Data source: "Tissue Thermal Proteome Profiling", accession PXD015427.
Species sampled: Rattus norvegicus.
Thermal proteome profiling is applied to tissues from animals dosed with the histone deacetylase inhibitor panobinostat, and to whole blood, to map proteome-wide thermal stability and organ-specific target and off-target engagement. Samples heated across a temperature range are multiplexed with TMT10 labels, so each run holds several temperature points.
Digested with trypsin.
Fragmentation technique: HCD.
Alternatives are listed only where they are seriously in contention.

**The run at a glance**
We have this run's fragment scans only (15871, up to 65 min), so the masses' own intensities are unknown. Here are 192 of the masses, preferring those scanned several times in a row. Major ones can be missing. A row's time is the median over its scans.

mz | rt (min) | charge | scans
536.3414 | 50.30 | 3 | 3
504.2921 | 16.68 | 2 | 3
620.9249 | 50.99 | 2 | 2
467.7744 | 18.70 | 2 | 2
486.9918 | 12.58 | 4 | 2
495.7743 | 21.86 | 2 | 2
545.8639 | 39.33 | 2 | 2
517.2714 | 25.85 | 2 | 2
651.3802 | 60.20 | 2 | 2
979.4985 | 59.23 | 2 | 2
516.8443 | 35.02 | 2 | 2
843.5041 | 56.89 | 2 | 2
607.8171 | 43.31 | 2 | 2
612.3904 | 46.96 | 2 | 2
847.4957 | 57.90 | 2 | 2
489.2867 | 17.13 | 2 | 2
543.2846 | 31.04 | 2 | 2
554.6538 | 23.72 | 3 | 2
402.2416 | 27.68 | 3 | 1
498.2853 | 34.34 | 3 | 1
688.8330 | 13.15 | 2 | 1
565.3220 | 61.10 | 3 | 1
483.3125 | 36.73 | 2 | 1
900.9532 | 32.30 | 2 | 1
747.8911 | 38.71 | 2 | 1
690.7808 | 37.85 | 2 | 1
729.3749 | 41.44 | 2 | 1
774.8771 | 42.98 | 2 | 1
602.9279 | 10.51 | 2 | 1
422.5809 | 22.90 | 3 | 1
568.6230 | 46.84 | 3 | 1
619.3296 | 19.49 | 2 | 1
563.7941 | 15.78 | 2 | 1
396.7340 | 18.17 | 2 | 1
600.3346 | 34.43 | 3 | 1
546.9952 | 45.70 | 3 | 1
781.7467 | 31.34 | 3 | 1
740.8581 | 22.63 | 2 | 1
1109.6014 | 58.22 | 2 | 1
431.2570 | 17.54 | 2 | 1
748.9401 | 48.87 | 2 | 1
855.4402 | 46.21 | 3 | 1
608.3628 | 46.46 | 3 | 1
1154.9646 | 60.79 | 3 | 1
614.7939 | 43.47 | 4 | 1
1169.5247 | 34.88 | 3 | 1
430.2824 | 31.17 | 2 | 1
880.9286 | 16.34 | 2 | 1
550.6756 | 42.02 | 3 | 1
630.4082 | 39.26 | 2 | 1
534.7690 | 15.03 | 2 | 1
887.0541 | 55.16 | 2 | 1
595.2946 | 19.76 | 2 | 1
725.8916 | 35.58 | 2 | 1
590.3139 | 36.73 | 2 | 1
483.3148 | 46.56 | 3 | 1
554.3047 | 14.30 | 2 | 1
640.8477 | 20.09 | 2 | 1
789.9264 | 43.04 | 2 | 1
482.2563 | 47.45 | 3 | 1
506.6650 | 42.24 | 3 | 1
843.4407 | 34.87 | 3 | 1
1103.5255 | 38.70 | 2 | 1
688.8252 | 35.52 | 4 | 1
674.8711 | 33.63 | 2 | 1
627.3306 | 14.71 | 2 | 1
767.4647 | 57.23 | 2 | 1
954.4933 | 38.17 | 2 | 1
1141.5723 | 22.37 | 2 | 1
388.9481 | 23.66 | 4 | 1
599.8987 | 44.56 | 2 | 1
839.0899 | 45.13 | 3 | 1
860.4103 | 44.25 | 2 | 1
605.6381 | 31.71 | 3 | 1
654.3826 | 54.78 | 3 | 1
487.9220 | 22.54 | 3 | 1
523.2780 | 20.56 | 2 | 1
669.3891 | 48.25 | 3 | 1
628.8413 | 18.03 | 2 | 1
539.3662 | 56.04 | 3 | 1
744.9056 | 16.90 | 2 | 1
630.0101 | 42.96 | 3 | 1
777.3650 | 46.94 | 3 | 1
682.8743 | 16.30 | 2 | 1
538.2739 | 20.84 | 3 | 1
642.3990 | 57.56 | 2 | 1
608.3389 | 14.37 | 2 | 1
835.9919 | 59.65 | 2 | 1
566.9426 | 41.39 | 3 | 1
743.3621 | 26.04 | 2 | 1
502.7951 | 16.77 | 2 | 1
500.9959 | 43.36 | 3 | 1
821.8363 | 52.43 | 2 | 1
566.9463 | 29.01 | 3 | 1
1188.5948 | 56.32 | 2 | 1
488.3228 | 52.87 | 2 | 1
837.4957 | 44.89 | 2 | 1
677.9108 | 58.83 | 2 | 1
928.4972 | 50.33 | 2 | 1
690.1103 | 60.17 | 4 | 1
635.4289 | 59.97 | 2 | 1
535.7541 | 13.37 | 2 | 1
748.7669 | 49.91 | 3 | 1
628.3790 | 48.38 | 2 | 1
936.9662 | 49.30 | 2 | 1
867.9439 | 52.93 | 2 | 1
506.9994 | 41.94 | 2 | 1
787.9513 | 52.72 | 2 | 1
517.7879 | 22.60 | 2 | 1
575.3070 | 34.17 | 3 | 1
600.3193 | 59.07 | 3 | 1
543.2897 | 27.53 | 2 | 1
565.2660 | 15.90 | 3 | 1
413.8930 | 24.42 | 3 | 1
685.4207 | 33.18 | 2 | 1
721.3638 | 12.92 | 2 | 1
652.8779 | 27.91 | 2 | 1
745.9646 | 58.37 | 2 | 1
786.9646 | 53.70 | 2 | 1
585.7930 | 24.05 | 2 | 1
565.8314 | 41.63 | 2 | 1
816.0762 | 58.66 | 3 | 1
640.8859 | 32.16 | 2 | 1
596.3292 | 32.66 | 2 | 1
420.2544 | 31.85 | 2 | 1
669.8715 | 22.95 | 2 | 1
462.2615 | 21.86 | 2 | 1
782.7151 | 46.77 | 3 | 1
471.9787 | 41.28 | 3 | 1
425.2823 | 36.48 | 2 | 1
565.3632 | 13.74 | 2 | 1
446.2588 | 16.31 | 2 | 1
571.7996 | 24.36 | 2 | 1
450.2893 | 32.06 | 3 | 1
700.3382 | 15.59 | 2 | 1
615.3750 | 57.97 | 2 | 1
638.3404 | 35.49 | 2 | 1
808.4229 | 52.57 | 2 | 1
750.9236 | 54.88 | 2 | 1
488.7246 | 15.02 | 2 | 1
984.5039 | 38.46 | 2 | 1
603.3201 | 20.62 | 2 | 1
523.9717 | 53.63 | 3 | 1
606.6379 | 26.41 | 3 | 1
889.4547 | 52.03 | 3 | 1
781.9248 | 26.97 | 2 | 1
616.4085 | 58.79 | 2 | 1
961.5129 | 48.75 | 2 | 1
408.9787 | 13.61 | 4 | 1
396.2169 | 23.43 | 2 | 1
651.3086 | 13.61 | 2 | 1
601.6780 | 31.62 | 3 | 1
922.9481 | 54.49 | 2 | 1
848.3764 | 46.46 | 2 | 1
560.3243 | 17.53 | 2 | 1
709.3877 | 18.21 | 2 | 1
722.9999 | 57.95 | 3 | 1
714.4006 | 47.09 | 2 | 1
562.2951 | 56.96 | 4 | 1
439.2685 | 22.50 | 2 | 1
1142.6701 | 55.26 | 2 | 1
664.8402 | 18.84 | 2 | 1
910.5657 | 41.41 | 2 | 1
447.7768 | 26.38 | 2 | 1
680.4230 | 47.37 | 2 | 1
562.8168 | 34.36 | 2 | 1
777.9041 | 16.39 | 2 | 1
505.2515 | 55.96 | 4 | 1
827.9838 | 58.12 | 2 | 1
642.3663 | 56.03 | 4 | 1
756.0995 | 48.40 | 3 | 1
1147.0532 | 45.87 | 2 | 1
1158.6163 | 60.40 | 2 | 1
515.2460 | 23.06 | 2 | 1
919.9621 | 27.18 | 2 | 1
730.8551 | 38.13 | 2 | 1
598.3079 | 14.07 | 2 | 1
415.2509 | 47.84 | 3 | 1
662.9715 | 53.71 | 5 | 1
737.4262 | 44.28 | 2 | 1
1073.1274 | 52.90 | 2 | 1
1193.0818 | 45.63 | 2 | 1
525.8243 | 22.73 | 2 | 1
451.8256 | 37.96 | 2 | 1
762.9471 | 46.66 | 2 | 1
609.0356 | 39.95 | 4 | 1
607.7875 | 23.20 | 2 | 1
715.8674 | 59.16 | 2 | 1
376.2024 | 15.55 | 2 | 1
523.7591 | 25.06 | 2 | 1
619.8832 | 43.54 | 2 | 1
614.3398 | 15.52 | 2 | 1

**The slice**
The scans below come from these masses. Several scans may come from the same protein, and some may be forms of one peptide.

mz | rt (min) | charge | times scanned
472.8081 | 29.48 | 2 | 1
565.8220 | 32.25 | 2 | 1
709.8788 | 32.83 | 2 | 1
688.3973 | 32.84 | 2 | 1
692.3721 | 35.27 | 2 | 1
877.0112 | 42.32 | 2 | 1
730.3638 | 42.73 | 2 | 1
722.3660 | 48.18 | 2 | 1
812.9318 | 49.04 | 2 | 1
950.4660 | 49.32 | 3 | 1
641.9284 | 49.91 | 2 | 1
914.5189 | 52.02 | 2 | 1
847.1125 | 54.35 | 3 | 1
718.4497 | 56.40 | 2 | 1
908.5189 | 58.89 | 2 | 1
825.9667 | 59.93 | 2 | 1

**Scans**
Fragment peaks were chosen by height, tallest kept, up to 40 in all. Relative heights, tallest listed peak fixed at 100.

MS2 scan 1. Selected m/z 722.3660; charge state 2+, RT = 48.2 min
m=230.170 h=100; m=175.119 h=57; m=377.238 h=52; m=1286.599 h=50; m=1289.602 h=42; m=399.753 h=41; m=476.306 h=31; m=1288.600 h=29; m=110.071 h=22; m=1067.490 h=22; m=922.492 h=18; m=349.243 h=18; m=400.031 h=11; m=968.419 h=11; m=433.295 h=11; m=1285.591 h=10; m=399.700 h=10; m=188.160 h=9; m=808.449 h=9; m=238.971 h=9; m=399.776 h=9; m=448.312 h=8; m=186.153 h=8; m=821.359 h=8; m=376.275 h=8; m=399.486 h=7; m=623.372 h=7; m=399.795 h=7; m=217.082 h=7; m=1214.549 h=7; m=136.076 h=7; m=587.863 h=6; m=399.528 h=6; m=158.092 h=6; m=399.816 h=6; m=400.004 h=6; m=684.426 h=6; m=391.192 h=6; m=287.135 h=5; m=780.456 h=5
Call: [TMT6plex]-FVFGQNMSER
Confidence: 99%
Fragment annotation: 158.092 is y1-NH3, 175.119 is y1, 230.170 is cleaved tag, 287.135 is y2-NH3, 349.243 is a1, 377.238 is b1, 391.192 is y3, 448.312 is a2, 476.306 is b2, 623.372 is b3, 780.456 is a5, 808.449 is b5, 821.359 is y7, 922.492 is b6, 968.419 is y8, 1067.490 is y9

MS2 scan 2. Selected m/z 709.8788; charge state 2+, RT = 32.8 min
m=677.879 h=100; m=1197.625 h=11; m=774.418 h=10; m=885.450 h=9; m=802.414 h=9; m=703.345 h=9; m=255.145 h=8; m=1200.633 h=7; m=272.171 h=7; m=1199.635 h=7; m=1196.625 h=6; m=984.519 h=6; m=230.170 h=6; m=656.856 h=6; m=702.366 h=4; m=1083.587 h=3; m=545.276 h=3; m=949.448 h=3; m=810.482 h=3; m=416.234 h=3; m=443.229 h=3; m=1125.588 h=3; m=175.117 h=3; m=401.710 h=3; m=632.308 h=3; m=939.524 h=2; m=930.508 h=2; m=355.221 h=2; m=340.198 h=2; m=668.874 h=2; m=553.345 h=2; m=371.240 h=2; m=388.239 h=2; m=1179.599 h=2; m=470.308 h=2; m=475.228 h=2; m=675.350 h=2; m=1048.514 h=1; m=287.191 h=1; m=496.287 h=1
Call: [TMT6plex]-GEESAVM[Oxidation]VVPR
Confidence: 99%
Fragment annotation: 175.117 is y1, 230.170 is cleaved tag, 255.145 is y2-NH3, 272.171 is y2, 287.191 is b1, 371.240 is y3, 388.239 is a2, 416.234 is b2, 443.229 is int. M[Oxidation]VVP, 470.308 is y4, 545.276 is b3, 553.345 is y5-CH4SO, 632.308 is b4, 675.350 is a5, 677.879 is p-CH4SO++, 703.345 is b5, 774.418 is a6, 802.414 is b6, 810.482 is y8-CH4SO, 885.450 is b7-CH4SO, 939.524 is y9-CH4SO, 949.448 is b7, 984.519 is b8-CH4SO, 1048.514 is b8, 1083.587 is b9-CH4SO

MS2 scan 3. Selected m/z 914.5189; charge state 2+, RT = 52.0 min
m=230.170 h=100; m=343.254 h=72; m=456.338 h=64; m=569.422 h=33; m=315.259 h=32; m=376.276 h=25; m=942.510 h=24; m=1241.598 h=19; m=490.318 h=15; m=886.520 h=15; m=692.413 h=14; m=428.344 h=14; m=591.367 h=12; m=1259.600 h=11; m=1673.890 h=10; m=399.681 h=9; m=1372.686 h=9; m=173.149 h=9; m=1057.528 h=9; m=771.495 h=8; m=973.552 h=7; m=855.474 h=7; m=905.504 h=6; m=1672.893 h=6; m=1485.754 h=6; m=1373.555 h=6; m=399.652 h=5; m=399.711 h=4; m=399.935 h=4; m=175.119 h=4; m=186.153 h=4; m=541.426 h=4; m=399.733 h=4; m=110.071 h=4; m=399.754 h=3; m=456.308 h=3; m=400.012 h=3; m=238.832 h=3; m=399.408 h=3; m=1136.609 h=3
Call: [TMT6plex]-LIIW[Oxidation]DSYTTNK[TMT6plex]
Confidence: 90%
Fragment annotation: 230.170 is cleaved tag, 315.259 is a1, 343.254 is b1, 376.276 is y1, 428.344 is a2, 456.338 is b2, 490.318 is y2, 541.426 is a3, 569.422 is b3, 591.367 is y3, 692.413 is y4, 771.495 is b4, 855.474 is y5, 886.520 is b5, 905.504 is p-H2O++, 942.510 is y6, 973.552 is b6, 1057.528 is y7, 1136.609 is b7, 1241.598 is y8-H2O, 1259.600 is y8, 1372.686 is y9

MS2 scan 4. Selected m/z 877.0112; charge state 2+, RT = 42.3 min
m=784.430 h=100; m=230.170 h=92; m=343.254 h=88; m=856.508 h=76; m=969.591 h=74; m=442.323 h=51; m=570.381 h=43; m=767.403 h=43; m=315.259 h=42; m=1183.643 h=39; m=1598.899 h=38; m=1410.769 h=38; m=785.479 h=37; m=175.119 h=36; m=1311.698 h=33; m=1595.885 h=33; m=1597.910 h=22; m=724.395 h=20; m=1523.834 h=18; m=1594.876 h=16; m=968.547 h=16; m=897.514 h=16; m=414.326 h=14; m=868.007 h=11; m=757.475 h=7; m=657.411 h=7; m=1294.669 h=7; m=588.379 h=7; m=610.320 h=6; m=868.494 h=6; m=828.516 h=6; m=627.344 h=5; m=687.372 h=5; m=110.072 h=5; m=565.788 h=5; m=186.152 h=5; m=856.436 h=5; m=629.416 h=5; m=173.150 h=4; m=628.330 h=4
Call: [TMT6plex]-LVQSQALPPSSLQR
Confidence: 99%
Fragment annotation: 175.119 is y1, 230.170 is cleaved tag, 315.259 is a1, 343.254 is b1, 414.326 is a2, 442.323 is b2, 570.381 is b3, 610.320 is int. PPSSLQ, 629.416 is a4, 657.411 is b4, 687.372 is y6, 767.403 is y7-NH3, 784.430 is y7, 828.516 is a6, 856.508 is b6, 868.007 is p-H2O++, 868.494 is p-NH3++, 897.514 is y8, 968.547 is y9, 969.591 is b7, 1183.643 is y11, 1294.669 is y12-NH3, 1311.698 is y12, 1410.769 is y13

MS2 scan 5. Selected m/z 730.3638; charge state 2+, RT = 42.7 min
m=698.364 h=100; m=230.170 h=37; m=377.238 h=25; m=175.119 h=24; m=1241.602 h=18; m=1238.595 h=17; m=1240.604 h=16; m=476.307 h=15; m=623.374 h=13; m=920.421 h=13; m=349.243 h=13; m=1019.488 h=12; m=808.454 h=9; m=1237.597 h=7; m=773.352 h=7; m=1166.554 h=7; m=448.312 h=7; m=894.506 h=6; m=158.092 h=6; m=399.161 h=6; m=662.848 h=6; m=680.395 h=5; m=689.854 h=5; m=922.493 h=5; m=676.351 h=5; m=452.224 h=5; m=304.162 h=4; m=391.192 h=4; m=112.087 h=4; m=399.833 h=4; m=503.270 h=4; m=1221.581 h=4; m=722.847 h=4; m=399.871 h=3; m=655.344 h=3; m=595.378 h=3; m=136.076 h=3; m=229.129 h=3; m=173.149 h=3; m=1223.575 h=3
Relative to scan 1, the neutral mass is about 16.00 Da heavier. The peaks in common include scan 1's b1, b2, b3, b5, b6, y1 and y3.
Call: [TMT6plex]-FVFGQNM[Oxidation]SER
Confidence: 99%
Fragment annotation: 112.087 is imm R-NH3, 158.092 is y1-NH3, 175.119 is y1, 230.170 is cleaved tag, 304.162 is y2, 349.243 is a1, 377.238 is b1, 391.192 is y3, 448.312 is a2, 476.307 is b2, 595.378 is a3, 623.374 is b3, 680.395 is b4, 698.364 is p-CH4SO++, 773.352 is y7-CH4SO, 808.454 is b5, 894.506 is a6, 920.421 is y8-CH4SO, 922.493 is b6, 1019.488 is y9-CH4SO

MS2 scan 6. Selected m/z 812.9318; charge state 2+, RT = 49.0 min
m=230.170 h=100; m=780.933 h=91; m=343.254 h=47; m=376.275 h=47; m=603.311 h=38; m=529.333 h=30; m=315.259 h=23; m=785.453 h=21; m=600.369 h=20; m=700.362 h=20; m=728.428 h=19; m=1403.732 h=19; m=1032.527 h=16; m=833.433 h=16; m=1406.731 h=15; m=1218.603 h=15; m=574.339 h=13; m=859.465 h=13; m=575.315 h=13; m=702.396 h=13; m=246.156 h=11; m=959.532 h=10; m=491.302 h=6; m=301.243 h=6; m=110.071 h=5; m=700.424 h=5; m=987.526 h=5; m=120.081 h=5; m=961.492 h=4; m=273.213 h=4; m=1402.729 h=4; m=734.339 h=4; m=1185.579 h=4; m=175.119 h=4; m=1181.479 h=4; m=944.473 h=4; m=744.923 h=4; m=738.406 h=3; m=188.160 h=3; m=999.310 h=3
Call: [TMT6plex]-LWAQMQM[Oxidation]DK[TMT6plex]
Confidence: 99%
Fragment annotation: 230.170 is cleaved tag, 315.259 is a1, 343.254 is b1, 376.275 is y1, 491.302 is y2, 529.333 is b2, 574.339 is y3-CH4SO, 600.369 is b3, 702.396 is y4-CH4SO, 728.428 is b4, 780.933 is p-CH4SO++, 833.433 is y5-CH4SO, 859.465 is b5, 959.532 is a6, 961.492 is y6-CH4SO, 987.526 is b6, 1032.527 is y7-CH4SO

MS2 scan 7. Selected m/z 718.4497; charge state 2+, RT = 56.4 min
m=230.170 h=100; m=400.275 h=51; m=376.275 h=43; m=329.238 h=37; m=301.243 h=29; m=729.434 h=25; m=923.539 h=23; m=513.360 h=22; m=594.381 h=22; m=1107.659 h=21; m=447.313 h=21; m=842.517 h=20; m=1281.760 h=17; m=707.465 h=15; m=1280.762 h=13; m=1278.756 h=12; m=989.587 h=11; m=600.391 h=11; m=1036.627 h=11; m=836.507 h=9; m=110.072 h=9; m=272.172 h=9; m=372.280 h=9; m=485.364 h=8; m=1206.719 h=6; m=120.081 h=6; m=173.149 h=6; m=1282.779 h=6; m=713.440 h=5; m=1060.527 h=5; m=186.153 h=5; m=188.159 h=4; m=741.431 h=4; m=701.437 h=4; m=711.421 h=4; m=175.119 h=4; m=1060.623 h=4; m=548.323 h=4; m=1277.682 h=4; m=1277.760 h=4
Call: [TMT6plex]-VAISELFAK[TMT6plex]
Confidence: 99%
Fragment annotation: 120.081 is imm F, 230.170 is cleaved tag, 301.243 is a1, 329.238 is b1, 372.280 is a2, 376.275 is y1, 400.275 is b2, 447.313 is y2, 485.364 is a3, 513.360 is b3, 594.381 is y3, 600.391 is b4, 701.437 is a5, 707.465 is y4, 711.421 is b5-H2O, 729.434 is b5, 836.507 is y5, 842.517 is b6, 923.539 is y6, 989.587 is b7, 1036.627 is y7, 1060.623 is b8, 1107.659 is y8

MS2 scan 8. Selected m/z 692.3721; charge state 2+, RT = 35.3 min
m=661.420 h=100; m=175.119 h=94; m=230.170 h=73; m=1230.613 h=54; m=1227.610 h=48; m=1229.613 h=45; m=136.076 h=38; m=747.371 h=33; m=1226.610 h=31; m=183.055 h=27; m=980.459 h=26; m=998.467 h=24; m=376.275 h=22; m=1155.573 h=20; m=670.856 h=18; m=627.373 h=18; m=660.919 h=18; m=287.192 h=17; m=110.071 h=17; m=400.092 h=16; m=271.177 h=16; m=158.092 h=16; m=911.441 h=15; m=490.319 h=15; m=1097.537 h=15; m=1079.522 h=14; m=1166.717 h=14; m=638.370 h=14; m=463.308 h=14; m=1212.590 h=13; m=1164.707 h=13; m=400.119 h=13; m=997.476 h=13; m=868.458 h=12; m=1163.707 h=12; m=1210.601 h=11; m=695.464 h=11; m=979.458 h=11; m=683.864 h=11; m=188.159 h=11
Call: [TMT6plex]-GTETEYSVLR
Confidence: 90%
Fragment annotation: 136.076 is imm Y, 158.092 is y1-NH3, 175.119 is y1, 230.170 is cleaved tag, 271.177 is y2-NH3, 287.192 is b1, 747.371 is b5, 979.458 is b7-H2O, 997.476 is b7, 1097.537 is y9

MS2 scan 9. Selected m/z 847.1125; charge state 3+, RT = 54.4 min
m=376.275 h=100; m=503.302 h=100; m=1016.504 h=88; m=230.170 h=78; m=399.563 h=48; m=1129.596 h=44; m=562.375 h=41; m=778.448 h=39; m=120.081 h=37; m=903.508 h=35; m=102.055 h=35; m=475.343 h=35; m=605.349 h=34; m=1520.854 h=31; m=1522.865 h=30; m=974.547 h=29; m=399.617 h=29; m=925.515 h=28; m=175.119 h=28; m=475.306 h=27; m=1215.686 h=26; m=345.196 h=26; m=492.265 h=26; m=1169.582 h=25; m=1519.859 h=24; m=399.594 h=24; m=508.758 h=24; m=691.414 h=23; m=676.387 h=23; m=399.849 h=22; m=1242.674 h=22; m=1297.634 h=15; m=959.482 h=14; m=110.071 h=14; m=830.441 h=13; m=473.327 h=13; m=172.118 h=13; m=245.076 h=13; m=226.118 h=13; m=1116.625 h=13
Call: [TMT6plex]-SSVPTEEGLIQDEFSESVK[TMT6plex]
Confidence: 99%
Fragment annotation: 102.055 is imm E, 120.081 is imm F, 230.170 is cleaved tag, 245.076 is int. DE, 376.275 is y1, 475.306 is a3, 475.343 is y2, 503.302 is b3, 562.375 is y3, 691.414 is y4, 778.448 is y5, 830.441 is b6, 925.515 is y6, 959.482 is b7, 1016.504 is b8, 1129.596 is b9, 1169.582 is y8, 1242.674 is b10, 1297.634 is y9

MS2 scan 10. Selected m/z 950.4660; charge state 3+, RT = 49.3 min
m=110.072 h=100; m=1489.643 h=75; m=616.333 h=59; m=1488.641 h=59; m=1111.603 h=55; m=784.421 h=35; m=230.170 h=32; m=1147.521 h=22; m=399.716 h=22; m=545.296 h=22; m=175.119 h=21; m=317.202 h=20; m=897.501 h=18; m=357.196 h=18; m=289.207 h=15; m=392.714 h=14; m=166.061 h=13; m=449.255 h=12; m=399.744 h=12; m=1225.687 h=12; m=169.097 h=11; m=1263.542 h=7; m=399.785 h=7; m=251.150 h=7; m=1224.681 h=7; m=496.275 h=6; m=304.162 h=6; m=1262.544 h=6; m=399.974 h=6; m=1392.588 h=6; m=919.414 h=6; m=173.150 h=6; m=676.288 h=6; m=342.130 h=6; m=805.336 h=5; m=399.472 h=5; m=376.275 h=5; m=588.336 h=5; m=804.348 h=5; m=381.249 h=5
Call: [TMT6plex]-SPMAPALVDIHPEDTQLEENEER
Confidence: 99%
Fragment annotation: 110.072 is imm H, 169.097 is int. AP, 175.119 is y1, 230.170 is cleaved tag, 251.150 is int. IH, 289.207 is a1, 304.162 is y2, 317.202 is b1, 342.130 is int. PED, 381.249 is int. PALV, 496.275 is int. PALVD, 545.296 is b3, 588.336 is a4, 616.333 is b4, 676.288 is y5, 784.421 is b6, 804.348 is y13-H2O++, 805.336 is y6, 897.501 is b7, 1111.603 is b9, 1147.521 is y9, 1224.681 is b10, 1262.544 is y10, 1263.542 is y10 iso1, 1488.641 is y12, 1489.643 is y12 iso1

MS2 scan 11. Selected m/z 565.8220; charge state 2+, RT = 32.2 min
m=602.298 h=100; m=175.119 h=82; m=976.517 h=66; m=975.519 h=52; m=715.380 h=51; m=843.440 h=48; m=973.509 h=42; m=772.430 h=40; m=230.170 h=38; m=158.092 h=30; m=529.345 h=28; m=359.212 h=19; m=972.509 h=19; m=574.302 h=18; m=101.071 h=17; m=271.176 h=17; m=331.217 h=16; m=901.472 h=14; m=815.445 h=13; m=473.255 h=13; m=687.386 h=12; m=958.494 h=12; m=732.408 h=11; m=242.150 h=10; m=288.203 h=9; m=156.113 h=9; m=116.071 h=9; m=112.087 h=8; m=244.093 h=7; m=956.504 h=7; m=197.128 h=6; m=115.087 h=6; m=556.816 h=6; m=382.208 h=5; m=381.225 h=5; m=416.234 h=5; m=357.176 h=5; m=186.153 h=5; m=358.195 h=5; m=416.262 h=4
Call: [TMT6plex]-EGGELQLR
Confidence: 99%
Fragment annotation: 101.071 is imm Q, 112.087 is imm R-NH3, 158.092 is y1-NH3, 175.119 is y1, 230.170 is cleaved tag, 242.150 is int. LQ, 244.093 is int. GGE, 271.176 is y2-NH3, 288.203 is y2, 331.217 is a1, 357.176 is int. GGEL, 359.212 is b1, 416.234 is b2, 416.262 is y3, 473.255 is b3, 529.345 is y4, 556.816 is p-H2O++, 574.302 is a4, 602.298 is b4, 687.386 is a5, 715.380 is b5, 772.430 is y7, 815.445 is a6, 843.440 is b6

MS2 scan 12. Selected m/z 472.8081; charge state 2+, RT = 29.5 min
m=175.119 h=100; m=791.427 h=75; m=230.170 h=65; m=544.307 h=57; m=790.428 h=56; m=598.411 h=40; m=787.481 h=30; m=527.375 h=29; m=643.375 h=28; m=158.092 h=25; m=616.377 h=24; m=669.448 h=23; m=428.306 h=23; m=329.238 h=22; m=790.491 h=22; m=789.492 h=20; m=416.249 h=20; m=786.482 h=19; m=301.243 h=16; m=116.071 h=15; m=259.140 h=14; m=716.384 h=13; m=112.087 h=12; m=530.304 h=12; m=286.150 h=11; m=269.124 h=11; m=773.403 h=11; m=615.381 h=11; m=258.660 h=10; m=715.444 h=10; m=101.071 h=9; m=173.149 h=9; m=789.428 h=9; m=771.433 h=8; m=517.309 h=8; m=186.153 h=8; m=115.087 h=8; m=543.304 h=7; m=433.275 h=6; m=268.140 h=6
Call: [TMT6plex]-VVVAATR
Confidence: 99%
Fragment annotation: 112.087 is imm R-NH3, 158.092 is y1-NH3, 175.119 is y1, 230.170 is cleaved tag, 259.140 is y2-NH3, 301.243 is a1, 329.238 is b1, 428.306 is b2, 517.309 is y5, 527.375 is b3, 598.411 is b4, 616.377 is y6, 669.448 is b5

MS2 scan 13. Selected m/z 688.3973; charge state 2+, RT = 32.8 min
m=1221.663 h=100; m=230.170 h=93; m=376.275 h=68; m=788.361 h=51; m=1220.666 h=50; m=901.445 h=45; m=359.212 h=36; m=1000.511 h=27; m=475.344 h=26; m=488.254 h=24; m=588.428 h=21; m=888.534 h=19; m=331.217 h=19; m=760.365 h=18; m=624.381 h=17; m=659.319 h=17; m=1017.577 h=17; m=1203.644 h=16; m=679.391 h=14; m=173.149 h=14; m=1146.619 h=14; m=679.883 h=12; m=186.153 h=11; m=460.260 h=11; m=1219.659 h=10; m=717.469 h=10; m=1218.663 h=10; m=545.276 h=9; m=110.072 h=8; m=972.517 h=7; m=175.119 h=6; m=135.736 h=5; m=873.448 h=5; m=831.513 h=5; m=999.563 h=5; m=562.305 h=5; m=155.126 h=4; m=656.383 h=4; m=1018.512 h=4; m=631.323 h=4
Call: [TMT6plex]-EEGNELVK[TMT6plex]
Confidence: 99%
Fragment annotation: 230.170 is cleaved tag, 331.217 is a1, 359.212 is b1, 376.275 is y1, 460.260 is a2, 475.344 is y2, 488.254 is b2, 545.276 is b3, 588.428 is y3, 631.323 is a4, 659.319 is b4, 679.391 is p-H2O++, 679.883 is p-NH3++, 717.469 is y4, 760.365 is a5, 788.361 is b5, 831.513 is y5, 873.448 is a6, 888.534 is y6, 901.445 is b6, 972.517 is a7, 999.563 is y7-H2O, 1000.511 is b7, 1017.577 is y7

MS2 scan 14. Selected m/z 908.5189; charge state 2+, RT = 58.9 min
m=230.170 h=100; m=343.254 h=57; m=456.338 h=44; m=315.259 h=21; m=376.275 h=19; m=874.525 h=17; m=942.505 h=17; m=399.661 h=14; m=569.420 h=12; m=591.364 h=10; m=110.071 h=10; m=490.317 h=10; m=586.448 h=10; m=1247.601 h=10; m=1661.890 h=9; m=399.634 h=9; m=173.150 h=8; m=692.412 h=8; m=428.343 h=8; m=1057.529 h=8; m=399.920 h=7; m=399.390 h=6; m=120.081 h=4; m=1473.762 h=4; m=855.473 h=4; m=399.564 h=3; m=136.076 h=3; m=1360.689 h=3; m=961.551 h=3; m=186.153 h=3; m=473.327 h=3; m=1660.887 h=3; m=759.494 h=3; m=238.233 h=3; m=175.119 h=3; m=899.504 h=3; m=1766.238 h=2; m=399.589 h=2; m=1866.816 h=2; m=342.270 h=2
Compared with scan 3, this peptide measures about 12.00 Da lighter. The peaks in common include scan 3's b3, y1, y2, y3, y4, y5, y6 and y7. Shifted by that mass: that scan's b4 to 759.494, b5 to 874.525, b6 to 961.551, y8 to 1247.601, y9 to 1360.689.
Call: [TMT6plex]-LIIW[Trp->Kynurenin]DSYTTNK[TMT6plex]
Confidence: 90%
Fragment annotation: 136.076 is imm Y, 230.170 is cleaved tag, 315.259 is a1, 343.254 is b1, 376.275 is y1, 428.343 is a2, 456.338 is b2, 490.317 is y2, 569.420 is b3, 591.364 is y3, 692.412 is y4, 759.494 is b4, 855.473 is y5, 874.525 is b5, 899.504 is p-H2O++, 942.505 is y6, 961.551 is b6, 1057.529 is y7, 1247.601 is y8, 1360.689 is y9, 1473.762 is y10

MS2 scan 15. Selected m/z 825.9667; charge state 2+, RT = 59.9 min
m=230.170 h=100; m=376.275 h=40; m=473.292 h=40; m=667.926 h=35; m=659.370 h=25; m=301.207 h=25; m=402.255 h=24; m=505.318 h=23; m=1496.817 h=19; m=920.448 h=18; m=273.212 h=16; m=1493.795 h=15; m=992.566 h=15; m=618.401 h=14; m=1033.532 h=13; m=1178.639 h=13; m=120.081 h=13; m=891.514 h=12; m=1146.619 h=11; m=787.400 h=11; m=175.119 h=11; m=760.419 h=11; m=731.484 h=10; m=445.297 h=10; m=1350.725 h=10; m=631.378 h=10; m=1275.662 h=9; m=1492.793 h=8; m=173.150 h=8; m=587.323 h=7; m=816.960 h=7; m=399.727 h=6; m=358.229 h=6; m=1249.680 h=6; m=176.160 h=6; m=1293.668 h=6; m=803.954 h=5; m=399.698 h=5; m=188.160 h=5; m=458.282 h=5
Call: [TMT6plex]-ATAWTC[Carbamidomethyl]LLEK[TMT6plex]
Confidence: 99%
Fragment annotation: 230.170 is cleaved tag, 273.212 is a1, 301.207 is b1, 376.275 is y1, 402.255 is b2, 445.297 is a3, 473.292 is b3, 505.318 is y2, 618.401 is y3, 631.378 is a4, 659.370 is b4, 731.484 is y4, 760.419 is b5, 816.960 is p-H2O++, 891.514 is y5, 920.448 is b6, 992.566 is y6, 1033.532 is b7, 1146.619 is b8, 1178.639 is y7, 1249.680 is y8, 1275.662 is b9, 1350.725 is y9

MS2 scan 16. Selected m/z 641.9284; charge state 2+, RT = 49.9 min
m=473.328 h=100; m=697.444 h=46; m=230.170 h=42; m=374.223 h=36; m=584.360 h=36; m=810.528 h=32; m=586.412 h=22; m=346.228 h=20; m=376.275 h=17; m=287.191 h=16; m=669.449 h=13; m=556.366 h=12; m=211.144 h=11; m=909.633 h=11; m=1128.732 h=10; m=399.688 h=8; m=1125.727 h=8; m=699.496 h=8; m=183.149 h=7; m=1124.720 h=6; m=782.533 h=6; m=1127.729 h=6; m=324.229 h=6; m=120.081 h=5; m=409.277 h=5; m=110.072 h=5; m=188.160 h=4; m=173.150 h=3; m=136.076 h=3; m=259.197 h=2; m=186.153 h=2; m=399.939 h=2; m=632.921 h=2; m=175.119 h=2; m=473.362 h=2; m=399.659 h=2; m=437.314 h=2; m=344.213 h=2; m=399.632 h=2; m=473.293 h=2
Call: [TMT6plex]-GSPIILPK[TMT6plex]
Confidence: 99%
Fragment annotation: 183.149 is int. PI-CO, 211.144 is int. PI, 230.170 is cleaved tag, 259.197 is a1, 287.191 is b1, 324.229 is int. PII, 346.228 is a2, 374.223 is b2, 376.275 is y1, 437.314 is int. PIIL, 473.328 is y2, 556.366 is a4, 584.360 is b4, 586.412 is y3, 632.921 is p-H2O++, 669.449 is a5, 697.444 is b5, 699.496 is y4, 782.533 is a6, 810.528 is b6, 909.633 is y6

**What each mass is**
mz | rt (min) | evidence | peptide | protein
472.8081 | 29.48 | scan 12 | [TMT6plex]-VVVAATR | Ncstn
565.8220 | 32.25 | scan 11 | [TMT6plex]-EGGELQLR | Gaa
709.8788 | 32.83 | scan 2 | [TMT6plex]-GEESAVM[Oxidation]VVPR | Cpq
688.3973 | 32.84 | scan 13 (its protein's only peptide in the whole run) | [TMT6plex]-EEGNELVK[TMT6plex] | Tomm34 (rests on one peptide)
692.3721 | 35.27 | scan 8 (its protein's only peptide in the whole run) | [TMT6plex]-GTETEYSVLR | Gcsam (rests on one peptide)
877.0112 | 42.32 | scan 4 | [TMT6plex]-LVQSQALPPSSLQR | Ncstn
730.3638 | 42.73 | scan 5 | [TMT6plex]-FVFGQNM[Oxidation]SER | Ranbp3
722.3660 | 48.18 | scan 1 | [TMT6plex]-FVFGQNMSER | Ranbp3
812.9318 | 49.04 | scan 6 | [TMT6plex]-LWAQMQM[Oxidation]DK[TMT6plex] | Ranbp3
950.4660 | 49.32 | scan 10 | [TMT6plex]-SPMAPALVDIHPEDTQLEENEER | Parvb
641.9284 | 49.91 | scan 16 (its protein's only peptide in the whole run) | [TMT6plex]-GSPIILPK[TMT6plex] | Cdk12 (rests on one peptide)
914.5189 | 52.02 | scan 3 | [TMT6plex]-LIIW[Oxidation]DSYTTNK[TMT6plex] | Gnb1 (or a close relative)
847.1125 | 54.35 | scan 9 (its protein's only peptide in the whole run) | [TMT6plex]-SSVPTEEGLIQDEFSESVK[TMT6plex] | Lnpep (rests on one peptide)
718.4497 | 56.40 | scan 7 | [TMT6plex]-VAISELFAK[TMT6plex] | Ncl
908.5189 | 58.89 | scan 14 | [TMT6plex]-LIIW[Trp->Kynurenin]DSYTTNK[TMT6plex] | Gnb1 (or a close relative)
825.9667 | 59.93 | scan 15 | [TMT6plex]-ATAWTC[Carbamidomethyl]LLEK[TMT6plex] | Ranbp3

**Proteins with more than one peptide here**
- Scans 1, 5, 6 and 15: 3 peptides of RAN binding protein 3 (Ranbp3, M0RD63). These scans cover residues 321-330, 379-388 and 459-467 of its 567 residues.
- Scans 4 and 12: 2 peptides of Nicastrin (Ncstn, Q8CGU6). These scans cover residues 274-280 and 415-428 of its 708 residues.